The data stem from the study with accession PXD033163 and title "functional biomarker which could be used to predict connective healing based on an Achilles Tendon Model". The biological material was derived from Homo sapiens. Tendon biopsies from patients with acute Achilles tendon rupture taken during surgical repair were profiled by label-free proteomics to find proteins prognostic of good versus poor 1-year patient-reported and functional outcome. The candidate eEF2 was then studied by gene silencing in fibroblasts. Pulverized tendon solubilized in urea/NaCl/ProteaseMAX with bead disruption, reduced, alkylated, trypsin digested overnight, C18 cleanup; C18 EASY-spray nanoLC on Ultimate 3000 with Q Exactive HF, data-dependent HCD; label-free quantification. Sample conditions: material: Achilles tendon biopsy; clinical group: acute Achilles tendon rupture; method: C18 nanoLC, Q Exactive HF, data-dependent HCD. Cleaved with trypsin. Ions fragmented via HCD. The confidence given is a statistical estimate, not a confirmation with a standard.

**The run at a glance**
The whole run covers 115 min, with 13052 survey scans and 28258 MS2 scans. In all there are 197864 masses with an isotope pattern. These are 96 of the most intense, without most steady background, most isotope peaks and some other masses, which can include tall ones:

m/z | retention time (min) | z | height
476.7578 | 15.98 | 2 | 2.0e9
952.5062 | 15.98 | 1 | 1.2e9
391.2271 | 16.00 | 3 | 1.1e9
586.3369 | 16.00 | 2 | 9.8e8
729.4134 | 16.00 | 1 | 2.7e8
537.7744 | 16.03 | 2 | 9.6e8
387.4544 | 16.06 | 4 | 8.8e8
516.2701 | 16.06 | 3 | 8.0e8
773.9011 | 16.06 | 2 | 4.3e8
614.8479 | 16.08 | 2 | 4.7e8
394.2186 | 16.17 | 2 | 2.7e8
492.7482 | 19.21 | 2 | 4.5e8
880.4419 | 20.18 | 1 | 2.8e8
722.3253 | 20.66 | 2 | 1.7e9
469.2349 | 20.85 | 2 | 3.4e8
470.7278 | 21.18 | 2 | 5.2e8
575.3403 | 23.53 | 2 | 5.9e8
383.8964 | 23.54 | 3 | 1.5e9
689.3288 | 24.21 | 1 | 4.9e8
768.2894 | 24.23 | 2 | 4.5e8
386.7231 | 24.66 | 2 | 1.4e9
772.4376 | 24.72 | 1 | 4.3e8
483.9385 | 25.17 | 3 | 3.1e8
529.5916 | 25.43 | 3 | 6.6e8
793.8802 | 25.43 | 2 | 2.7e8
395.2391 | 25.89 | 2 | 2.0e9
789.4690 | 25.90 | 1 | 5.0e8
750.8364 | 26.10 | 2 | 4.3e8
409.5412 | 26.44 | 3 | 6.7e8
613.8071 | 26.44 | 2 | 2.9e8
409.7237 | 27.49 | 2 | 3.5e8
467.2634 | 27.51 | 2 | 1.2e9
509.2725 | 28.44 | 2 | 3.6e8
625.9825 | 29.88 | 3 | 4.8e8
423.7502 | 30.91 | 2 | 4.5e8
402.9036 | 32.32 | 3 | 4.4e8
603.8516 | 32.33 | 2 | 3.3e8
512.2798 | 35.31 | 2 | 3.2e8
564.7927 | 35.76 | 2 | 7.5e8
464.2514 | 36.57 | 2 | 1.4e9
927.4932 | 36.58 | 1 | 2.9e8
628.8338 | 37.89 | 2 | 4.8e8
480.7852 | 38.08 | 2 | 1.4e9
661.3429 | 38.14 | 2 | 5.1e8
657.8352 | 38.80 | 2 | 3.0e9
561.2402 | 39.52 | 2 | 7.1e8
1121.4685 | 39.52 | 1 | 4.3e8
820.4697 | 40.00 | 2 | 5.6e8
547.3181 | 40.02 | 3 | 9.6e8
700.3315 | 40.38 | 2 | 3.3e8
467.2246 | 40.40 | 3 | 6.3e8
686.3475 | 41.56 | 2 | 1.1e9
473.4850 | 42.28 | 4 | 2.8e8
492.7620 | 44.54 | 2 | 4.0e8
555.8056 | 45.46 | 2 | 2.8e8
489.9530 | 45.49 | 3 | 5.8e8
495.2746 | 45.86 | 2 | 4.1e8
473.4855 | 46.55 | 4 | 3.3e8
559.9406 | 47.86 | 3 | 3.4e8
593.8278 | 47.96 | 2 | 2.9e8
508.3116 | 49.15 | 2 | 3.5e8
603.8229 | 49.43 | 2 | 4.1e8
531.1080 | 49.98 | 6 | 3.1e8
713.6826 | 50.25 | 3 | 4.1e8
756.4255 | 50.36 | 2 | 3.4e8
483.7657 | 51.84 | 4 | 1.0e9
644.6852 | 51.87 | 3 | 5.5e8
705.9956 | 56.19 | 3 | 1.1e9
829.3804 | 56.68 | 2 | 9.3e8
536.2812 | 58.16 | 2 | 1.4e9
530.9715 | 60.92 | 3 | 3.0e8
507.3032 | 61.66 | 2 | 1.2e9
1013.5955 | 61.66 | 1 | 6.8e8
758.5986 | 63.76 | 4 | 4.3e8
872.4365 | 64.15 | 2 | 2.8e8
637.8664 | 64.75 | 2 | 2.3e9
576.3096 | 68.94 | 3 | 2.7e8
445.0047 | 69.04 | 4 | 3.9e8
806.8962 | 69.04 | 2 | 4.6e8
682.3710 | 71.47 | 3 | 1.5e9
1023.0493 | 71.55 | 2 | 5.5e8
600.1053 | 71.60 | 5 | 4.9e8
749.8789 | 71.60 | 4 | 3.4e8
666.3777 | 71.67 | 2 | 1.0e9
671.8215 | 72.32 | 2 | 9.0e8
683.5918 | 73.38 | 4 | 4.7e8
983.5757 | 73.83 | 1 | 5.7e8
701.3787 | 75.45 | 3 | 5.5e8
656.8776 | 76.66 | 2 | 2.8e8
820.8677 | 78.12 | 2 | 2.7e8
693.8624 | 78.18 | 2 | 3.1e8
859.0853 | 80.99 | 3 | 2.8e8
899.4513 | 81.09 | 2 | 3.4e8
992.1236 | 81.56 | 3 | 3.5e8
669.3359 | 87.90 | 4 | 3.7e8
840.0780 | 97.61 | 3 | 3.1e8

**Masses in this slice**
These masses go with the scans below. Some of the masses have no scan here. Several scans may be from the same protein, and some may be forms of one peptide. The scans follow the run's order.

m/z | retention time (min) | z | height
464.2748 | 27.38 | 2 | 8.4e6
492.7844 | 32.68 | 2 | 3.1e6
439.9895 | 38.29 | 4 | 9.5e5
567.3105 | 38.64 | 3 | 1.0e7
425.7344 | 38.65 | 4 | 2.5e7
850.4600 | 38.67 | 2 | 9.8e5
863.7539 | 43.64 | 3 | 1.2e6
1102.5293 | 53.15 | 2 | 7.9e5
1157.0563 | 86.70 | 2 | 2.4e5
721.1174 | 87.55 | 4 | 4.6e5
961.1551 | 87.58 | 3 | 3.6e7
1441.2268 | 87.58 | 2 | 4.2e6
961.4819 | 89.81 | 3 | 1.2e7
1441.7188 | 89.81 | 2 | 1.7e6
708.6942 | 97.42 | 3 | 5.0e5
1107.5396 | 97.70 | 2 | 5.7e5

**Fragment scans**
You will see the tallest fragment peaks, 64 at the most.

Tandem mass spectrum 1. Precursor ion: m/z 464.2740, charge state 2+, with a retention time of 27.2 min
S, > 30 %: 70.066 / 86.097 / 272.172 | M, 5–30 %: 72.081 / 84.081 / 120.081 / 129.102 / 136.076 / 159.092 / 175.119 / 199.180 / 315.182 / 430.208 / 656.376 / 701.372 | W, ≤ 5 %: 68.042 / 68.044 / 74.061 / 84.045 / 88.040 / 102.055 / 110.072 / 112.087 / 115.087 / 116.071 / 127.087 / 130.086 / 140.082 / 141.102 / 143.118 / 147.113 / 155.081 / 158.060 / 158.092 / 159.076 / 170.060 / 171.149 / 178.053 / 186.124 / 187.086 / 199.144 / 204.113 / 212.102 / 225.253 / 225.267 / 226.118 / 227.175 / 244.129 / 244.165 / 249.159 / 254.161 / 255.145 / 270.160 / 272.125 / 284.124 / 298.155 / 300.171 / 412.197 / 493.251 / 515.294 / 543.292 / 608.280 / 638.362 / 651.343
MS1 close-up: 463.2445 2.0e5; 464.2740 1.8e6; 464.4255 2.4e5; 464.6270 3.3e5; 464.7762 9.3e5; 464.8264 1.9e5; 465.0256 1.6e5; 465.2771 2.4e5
Labelled peaks: y1 +R 175.12; y2 +P 272.17; y4 +KD 515.29; y5 +W 701.37; b2 +LL 227.18; b5 +WKD 656.38; y1-NH3 158.09; y2-H2O 254.16; y2-NH3 255.15; b5-H2O 638.36; a2 199.18; int KD 244.13; int LW 300.17; int WK 315.18; int WKD 430.21; int LWKD 543.29; Imm-P 70.07; Imm-K-NH3 84.08; Imm-L/I 86.10; Imm-D 88.04; Imm-R-NH3 112.09; Imm-W 159.09
Call: LLWKDPR
P(correct): 0.75
Protein: Cartilage oligomeric matrix protein (COMP, P49747), if the peptide is right

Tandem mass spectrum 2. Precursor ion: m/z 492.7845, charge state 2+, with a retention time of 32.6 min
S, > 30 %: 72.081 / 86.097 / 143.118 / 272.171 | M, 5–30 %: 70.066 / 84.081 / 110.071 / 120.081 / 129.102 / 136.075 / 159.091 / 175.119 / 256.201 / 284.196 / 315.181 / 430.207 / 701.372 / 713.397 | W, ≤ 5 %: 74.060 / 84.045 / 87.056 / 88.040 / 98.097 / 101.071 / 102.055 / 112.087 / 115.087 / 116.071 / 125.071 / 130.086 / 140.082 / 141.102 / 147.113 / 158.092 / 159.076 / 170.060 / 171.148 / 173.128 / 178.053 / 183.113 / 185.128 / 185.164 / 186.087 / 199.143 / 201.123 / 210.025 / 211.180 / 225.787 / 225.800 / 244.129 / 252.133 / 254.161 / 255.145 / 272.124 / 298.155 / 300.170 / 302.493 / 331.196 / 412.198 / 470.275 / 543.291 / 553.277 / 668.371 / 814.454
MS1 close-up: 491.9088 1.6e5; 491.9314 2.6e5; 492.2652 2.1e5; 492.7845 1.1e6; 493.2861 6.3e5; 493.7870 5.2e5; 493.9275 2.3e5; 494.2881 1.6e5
Labelled peaks: y1 +R 175.12; y2 +P 272.17; y5 +WKD 701.37; y6 +L 814.45; b2 +(+57.02)-LL 284.20; b3 +W 470.28; b5 +KD 713.40; y1-NH3 158.09; y2-H2O 254.16; y2-NH3 255.15; a1 143.12; a2 256.20; int KD 244.13; int LW 300.17; int WK 315.18; int WKD 430.21; int LWKD 543.29; Imm-P 70.07; Imm-K-NH3 84.08; Imm-L/I 86.10; Imm-D 88.04; Imm-R-NH3 112.09; Imm-W 159.09
Call: (+57.02)-LLWKDPR
P(correct): 0.90
Protein: Cartilage oligomeric matrix protein (COMP, P49747)

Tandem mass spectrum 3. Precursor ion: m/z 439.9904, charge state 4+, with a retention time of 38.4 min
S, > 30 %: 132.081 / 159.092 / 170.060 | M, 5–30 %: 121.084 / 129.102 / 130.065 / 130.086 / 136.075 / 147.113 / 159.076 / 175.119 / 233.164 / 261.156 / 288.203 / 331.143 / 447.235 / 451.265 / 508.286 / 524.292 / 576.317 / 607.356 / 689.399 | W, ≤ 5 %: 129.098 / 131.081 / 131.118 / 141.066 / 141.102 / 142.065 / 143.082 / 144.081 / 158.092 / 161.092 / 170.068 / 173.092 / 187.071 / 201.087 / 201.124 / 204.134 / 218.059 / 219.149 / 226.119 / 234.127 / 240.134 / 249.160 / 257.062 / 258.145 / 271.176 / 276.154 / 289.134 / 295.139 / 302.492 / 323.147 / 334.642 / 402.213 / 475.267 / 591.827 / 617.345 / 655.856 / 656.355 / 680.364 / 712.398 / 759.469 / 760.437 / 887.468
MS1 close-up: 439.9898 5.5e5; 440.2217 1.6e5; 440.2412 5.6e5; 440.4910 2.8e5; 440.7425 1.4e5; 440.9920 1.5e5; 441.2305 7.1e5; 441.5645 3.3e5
Labelled peaks: y1 +R 175.12; y2 +I 288.20; y3 +Y 451.27; y4 +G 508.29; y5 +V 607.36; y9(2+) 591.83; y10(2+) +Q 655.86; y11(2+) +L 712.40; y11(3+) 475.27; y12(3+) +F 524.29; b3 +WFL 447.24; y1-NH3 158.09; y2-NH3 271.18; Imm-Y 136.08; Imm-W 159.09; y10(2+)+i 656.36
Call: WFLQH(+57.02)RPQVGYIR
P(correct): 0.70
Protein: Cartilage oligomeric matrix protein (COMP, P49747) (or a close relative), if the peptide is right

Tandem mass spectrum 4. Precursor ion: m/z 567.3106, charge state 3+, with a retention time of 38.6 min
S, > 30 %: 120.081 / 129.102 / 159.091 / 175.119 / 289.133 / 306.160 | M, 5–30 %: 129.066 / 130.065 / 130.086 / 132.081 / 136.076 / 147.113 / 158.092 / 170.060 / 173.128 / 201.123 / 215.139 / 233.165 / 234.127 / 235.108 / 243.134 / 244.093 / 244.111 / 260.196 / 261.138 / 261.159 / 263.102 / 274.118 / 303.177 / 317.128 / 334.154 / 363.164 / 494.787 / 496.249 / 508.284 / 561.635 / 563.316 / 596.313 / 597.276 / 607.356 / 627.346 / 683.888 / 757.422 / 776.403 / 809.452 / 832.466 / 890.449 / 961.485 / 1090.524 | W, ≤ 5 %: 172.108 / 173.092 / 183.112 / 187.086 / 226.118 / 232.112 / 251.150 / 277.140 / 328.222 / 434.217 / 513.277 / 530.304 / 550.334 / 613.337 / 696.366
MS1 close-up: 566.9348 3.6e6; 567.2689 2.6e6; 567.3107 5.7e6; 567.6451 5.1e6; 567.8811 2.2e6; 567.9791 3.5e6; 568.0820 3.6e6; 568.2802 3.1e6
Labelled peaks: y1 +R 175.12; y4 +GYI 508.28; y5 +V 607.36; y7 +PQ 832.47; y8(2+) +R 494.79; y9(2+) +H 563.32; y10(2+) +Q 627.35; y11(2+) +L 683.89; y12(2+) +F 757.42; b2 +WF 334.15; y1-NH3 158.09; a2 306.16; precursor-NH3(3+) 561.64; int PQ 226.12; int FL-CO 233.17; int FL 261.16; Imm-F 120.08; Imm-Y 136.08; Imm-W 159.09
Call: WFLQHRPQVGYIR
P(correct): 0.99
Protein: Cartilage oligomeric matrix protein (COMP, P49747) (or a close relative)

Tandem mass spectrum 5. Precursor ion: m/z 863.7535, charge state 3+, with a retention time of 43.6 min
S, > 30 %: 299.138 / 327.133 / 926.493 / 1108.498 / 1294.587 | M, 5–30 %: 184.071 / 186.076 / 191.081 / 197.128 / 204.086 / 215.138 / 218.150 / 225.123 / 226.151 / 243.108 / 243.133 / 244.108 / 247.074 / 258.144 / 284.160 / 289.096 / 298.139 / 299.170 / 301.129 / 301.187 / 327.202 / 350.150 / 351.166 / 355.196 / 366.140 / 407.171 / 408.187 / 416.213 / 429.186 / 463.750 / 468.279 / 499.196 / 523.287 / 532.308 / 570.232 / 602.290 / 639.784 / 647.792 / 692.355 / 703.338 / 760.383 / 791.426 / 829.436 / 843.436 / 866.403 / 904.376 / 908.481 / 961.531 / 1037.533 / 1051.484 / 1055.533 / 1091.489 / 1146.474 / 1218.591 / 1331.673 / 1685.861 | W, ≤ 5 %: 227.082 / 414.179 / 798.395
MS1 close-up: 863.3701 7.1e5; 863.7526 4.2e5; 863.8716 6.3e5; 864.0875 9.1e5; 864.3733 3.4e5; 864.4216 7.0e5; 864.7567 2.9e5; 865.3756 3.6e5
Labelled peaks: y4 532.31; y7 +PAE 829.44; y8 +P 926.49; y8(2+) 463.75; y9 +E 1055.53; y10 +Y 1218.59; y11 +L 1331.67; y15 1685.86; y15(2+) 843.44; b2 +EL 243.13; b10 904.38; y2-NH3 258.14; y8-H2O 908.48; y9-H2O 1037.53; b2-H2O 225.12; b5-H2O 499.20; b6-H2O 570.23; a2 215.14; int C(+57.02)GA 289.10; int PAE 298.14; int PSGI 355.20; int PSGIL 468.28; int PPAEK 523.29
Call: ELGC(+57.02)GAASGTPSGILYEPPAEKEQK
P(correct): 0.90
Protein: CD5 antigen-like (CD5L, O43866)

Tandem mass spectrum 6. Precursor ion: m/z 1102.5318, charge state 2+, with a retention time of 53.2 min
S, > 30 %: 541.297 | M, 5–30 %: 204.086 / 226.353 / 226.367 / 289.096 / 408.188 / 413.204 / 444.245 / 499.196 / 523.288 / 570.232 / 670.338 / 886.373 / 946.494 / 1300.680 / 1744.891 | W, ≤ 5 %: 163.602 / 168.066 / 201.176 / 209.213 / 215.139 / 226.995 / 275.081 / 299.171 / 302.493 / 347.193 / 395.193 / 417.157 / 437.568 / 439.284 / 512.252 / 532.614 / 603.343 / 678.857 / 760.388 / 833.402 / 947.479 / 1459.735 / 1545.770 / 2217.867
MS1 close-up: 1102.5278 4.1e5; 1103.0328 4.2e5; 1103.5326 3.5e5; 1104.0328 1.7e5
Compared with scan 5, the neutral mass is about 385.19 Da lighter. Shifted by that mass: that scan's y7 to 444.25 (y4 here), y8 to 541.30 (y5 here), y9 to 670.34 (y6 here), y10 to 833.40 (y7 here), y11 to 946.49 (y8 here).
Labelled peaks: y3 +AEK 347.19; y4 +P 444.25; y5 +P 541.30; y6 +E 670.34; y7 +Y 833.40; y8 +L 946.49; y12 1300.68; y15 +SGT 1545.77; y18 +GAA 1744.89; y5-H2O 523.29; b5-H2O 499.20; b6-H2O 570.23; b10-H2O 886.37; a2 215.14; int GC(+57.02)G 275.08; int C(+57.02)GA 289.10; int EPPA 395.19
Call: ELGC(+57.02)GAASGTPSGILYEPPAEK
P(correct): 0.90
Protein: CD5 antigen-like (CD5L, O43866)

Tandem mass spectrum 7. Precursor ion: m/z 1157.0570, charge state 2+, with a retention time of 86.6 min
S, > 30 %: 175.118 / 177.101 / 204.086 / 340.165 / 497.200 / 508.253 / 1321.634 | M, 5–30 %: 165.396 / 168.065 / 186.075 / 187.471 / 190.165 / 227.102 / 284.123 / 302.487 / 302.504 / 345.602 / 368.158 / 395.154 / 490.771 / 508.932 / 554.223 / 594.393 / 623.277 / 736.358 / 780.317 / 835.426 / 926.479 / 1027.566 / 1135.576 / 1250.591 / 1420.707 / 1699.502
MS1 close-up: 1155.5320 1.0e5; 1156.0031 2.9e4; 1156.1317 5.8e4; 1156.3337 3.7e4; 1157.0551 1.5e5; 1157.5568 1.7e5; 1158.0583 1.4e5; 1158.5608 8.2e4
Labelled peaks: y1 +R 175.12; y4 +TTM 508.25; y5 +D 623.28; y6 +L 736.36; y7 +V 835.43; y10 +SNV 1135.58; y11 +D 1250.59; y12 +A 1321.63; y13 +V 1420.71; b2 +(+57.02)-FY 368.16; b3 +E 497.20; b4 +G 554.22; b6 +PE 780.32; a1 177.10; a2 340.17; int PE 227.10; int EGP 284.12
Call: (+57.02)-FYEGPELVADSNVVLDTTMR
P(correct): 0.70
Protein: Cartilage oligomeric matrix protein (COMP, P49747), if the peptide is right

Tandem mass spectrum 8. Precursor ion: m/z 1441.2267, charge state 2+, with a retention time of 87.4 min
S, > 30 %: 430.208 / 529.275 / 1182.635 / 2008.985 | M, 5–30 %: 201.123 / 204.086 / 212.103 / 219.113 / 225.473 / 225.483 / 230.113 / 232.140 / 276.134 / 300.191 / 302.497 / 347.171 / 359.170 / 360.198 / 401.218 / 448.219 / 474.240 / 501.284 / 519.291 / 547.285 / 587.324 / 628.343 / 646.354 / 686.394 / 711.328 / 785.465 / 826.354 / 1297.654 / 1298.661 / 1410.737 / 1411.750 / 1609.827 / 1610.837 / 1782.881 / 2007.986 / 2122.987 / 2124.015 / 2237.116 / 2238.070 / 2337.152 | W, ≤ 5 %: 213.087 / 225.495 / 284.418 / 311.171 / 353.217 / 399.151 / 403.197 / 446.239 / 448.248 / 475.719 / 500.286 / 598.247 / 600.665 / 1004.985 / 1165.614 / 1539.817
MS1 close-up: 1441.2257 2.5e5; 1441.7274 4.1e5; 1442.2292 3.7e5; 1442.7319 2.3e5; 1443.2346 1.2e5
Labelled peaks: y2 +GR 232.14; y3 +Q 360.20; y4 +N 474.24; y5 +L 587.32; y6 +V 686.39; y7 +V 785.47; y10 +PNW 1182.64; y11 +D 1297.65; y12 +I 1410.74; y14 +AQ 1609.83; y18 2007.99; b2 +AF 219.11; b3 +Q 347.17; b4 +T 448.22; b5 +V 547.29; b6 +V 646.35; y10-NH3 1165.61; b4-H2O 430.21; b5-H2O 529.28; b6-H2O 628.34; a5 519.29; int TV 201.12; int PN 212.10; int DP 213.09; int QT 230.11; int FQ 276.13; int TVV 300.19; int DPEG 399.15; int PEGDAQ 598.25; y11+i 1298.66; y12+i 1411.75; y14+i 1610.84
Call: AFQTVVLDPEGDAQIDPNWVVLNQGR
P(correct): 0.99
Protein: Cartilage oligomeric matrix protein (COMP, P49747)

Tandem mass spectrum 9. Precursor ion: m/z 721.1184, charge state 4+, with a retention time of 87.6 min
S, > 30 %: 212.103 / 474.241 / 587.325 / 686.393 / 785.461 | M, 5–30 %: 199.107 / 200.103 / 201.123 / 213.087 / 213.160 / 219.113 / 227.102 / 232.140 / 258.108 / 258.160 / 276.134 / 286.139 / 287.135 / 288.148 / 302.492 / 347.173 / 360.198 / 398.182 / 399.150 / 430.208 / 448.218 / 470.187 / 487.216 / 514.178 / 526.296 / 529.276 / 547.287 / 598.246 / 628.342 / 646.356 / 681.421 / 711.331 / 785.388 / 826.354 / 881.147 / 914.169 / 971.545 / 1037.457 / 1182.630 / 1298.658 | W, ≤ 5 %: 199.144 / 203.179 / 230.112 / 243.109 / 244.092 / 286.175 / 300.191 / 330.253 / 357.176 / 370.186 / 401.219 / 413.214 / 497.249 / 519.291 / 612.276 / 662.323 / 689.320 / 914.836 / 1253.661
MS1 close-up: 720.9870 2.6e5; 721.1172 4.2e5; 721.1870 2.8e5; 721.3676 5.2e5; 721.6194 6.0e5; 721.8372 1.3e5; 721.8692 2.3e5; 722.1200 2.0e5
The same neutral mass as scan 8, in a different charge state and at about the same time. Recurring here: that scan's b6, y2, y3, y4, y5, y6, y7 and y10.
Labelled peaks: y2 +GR 232.14; y3 +Q 360.20; y4 +N 474.24; y5 +L 587.33; y6 +V 686.39; y7 +V 785.46; y8 +W 971.55; y10 +PN 1182.63; b2 +AF 219.11; b3 +Q 347.17; b4 +T 448.22; b5 +V 547.29; b6 +V 646.36; b4-H2O 430.21; b5-H2O 529.28; b6-H2O 628.34; a5 519.29; int PE-CO 199.11; int VV 199.14; int AQ 200.10; int TV 201.12; int PN 212.10; int DP 213.09; int VL 213.16; int PE 227.10; int QT 230.11; int NQ 243.11; int GDA 244.09; int FQ 276.13; int TVV 300.19; int QID 357.18; int PNW 398.18; int DPEG 399.15; int LNQG 413.21; int PEGDA 470.19; int PNWV 497.25; int PEGDAQ 598.25
Call: AFQTVVLDPEGDAQIDPNWVVLNQGR
P(correct): 0.99
Protein: Cartilage oligomeric matrix protein (COMP, P49747)

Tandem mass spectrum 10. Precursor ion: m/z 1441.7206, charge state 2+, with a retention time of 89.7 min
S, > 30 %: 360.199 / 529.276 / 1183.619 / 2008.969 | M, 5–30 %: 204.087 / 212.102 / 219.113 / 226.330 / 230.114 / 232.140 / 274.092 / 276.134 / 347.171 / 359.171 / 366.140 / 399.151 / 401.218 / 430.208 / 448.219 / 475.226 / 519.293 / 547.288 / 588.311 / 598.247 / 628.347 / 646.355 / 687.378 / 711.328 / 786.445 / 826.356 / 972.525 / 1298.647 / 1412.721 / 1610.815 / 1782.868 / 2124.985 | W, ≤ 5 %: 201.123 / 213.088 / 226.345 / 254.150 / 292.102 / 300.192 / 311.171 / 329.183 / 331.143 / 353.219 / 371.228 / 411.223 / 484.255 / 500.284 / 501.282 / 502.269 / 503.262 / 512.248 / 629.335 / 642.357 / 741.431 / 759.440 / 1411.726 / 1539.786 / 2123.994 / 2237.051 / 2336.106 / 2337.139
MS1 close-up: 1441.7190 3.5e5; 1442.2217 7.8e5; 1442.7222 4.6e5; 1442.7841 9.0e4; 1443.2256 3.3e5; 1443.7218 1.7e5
Against scan 9, the neutral mass is about 0.98 Da heavier. The peaks in common include that scan's b2, b3, b4, b5, b6, y2 and y3. Moved by the same mass: that scan's y4 to 475.23, y5 to 588.31, y6 to 687.38, y7 to 786.45, y8 to 972.53.
Labelled peaks: y2 +GR 232.14; y3 +Q 360.20; y4 +N(+0.98) 475.23; y5 +L 588.31; y6 +V 687.38; y7 +V 786.45; y8 +W 972.53; y10 +PN 1183.62; y11 +D 1298.65; y12 +I 1411.73; y13 +Q 1539.79; y14 +A 1610.82; y16 +GD 1782.87; y18 +PE 2008.97; y19 +D 2123.99; b2 +AF 219.11; b3 +Q 347.17; b4 +T 448.22; b5 +V 547.29; b6 +V 646.36; b7 +L 759.44; b4-H2O 430.21; b5-H2O 529.28; b6-H2O 628.35; b6-NH3 629.34; b7-H2O 741.43; a5 519.29; int TV 201.12; int PN 212.10; int DP 213.09; int QT 230.11; int FQ 276.13; int TVV 300.19; int QTV-H2O 311.17; int QTV 329.18; int DPEG 399.15; int PEGDAQ 598.25; y12+i 1412.72; y19+i 2124.99
Call: AFQTVVLDPEGDAQIDPNWVVLN(+0.98)QGR
P(correct): 0.98
Protein: Cartilage oligomeric matrix protein (COMP, P49747)

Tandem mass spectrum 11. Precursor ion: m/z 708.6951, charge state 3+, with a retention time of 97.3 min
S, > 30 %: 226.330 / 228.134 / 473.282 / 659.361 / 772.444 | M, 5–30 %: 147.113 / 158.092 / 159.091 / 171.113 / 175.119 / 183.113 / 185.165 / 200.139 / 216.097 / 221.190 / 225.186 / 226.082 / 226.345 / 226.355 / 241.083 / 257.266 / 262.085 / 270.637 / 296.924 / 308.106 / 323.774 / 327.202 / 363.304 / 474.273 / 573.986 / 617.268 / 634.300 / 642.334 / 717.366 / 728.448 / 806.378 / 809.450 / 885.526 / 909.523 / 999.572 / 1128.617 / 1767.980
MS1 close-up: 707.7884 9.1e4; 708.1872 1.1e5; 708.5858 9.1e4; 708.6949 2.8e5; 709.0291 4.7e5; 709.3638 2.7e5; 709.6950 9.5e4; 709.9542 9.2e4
Labelled peaks: y1 +R 175.12; y4 +ANL 473.28; y5 +W 659.36; y6 +I 772.44; y7 +I 885.53; y8 +N 999.57; y9 +E 1128.62; b1 +(+57.02)-L 171.11; b2 +G 228.13; b3 +V 327.20; b4 +F 474.27; b5 +C(+57.02) 634.30; y1-NH3 158.09; y5-NH3 642.33; a2 200.14; int SQ 216.10; int FC(+57.02) 308.11; Imm-W 159.09
Call: (+57.02)-LGVFC(+57.02)FSQENIIWANLR
P(correct): 0.90
Protein: Cartilage oligomeric matrix protein (COMP, P49747)

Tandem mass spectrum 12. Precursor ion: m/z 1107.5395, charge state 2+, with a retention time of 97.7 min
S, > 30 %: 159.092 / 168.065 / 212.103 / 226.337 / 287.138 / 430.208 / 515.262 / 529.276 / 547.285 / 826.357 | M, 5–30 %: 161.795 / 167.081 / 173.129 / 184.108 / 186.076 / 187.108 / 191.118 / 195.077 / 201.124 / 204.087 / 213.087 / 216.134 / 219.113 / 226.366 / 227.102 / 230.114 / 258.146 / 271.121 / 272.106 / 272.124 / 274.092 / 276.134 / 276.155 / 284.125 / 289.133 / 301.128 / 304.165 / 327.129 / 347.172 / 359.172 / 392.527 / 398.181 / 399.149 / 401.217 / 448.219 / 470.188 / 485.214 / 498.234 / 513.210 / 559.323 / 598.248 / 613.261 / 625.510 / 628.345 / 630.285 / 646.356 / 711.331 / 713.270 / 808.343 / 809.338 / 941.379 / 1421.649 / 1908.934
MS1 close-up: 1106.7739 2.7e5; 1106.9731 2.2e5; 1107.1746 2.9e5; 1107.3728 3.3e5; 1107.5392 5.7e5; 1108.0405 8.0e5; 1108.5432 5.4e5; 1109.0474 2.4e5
Against scan 8, this peptide measures about 667.37 Da lighter. Shared peaks include scan 8's b2, b3, b4, b5 and b6. Moved by the same mass: that scan's y10 to 515.26 (y4 here), y11 to 630.29 (y5 here).
Labelled peaks: y2 +WV 304.17; y4 +PN 515.26; y5 +D 630.29; b2 +AF 219.11; b3 +Q 347.17; b4 +T 448.22; b5 +V 547.29; b6 +V 646.36; y4-NH3 498.23; y5-NH3 613.26; b4-H2O 430.21; b5-H2O 529.28; b6-H2O 628.35; a2 191.12; int PEG 284.13; int DPN 327.13; int PNW 398.18; int DPEG 399.15; int PEGDA 470.19; int DPNW 513.21; int PEGDAQ 598.25; Imm-W 159.09
Call: AFQTVVLDPEGDAQIDPNWV
P(correct): 0.90
Protein: Cartilage oligomeric matrix protein (COMP, P49747)

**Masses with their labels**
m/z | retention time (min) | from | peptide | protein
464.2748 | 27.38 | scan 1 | LLWKDPR (uncertain) | COMP, if the peptide is right
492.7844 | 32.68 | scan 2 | (+57.02)-LLWKDPR | COMP
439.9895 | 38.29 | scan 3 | WFLQH(+57.02)RPQVGYIR (uncertain) | COMP (or a close relative), if the peptide is right
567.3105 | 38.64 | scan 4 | WFLQHRPQVGYIR | COMP (or a close relative)
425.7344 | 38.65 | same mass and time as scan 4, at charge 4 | WFLQHRPQVGYIR | COMP (or a close relative)
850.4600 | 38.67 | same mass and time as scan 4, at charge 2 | WFLQHRPQVGYIR | COMP (or a close relative)
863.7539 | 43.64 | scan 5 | ELGC(+57.02)GAASGTPSGILYEPPAEKEQK | CD5L
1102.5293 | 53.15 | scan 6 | ELGC(+57.02)GAASGTPSGILYEPPAEK | CD5L
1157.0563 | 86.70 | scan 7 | (+57.02)-FYEGPELVADSNVVLDTTMR (uncertain) | COMP, if the peptide is right
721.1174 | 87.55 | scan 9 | AFQTVVLDPEGDAQIDPNWVVLNQGR | COMP
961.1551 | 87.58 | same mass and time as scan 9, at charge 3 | AFQTVVLDPEGDAQIDPNWVVLNQGR | COMP
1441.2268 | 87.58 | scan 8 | AFQTVVLDPEGDAQIDPNWVVLNQGR | COMP
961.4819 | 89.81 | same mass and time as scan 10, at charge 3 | AFQTVVLDPEGDAQIDPNWVVLN(+0.98)QGR | COMP
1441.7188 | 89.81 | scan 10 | AFQTVVLDPEGDAQIDPNWVVLN(+0.98)QGR | COMP
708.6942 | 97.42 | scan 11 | (+57.02)-LGVFC(+57.02)FSQENIIWANLR | COMP
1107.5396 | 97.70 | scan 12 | AFQTVVLDPEGDAQIDPNWV | COMP

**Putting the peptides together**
- Scans 2, 4, 8, 9, 10, 11 and 12: 5 peptides of Cartilage oligomeric matrix protein (COMP, P49747). These scans cover residues 533-558, 666-672, 684-696 and 722-738 of its 757 residues. 1 of the peptides could also come from a close relative. Scans 1, 3 and 7 may belong here too.
- Scans 5 and 6: 2 peptides of CD5 antigen-like (CD5L, O43866). These scans cover residues 64-88 of its 347 residues.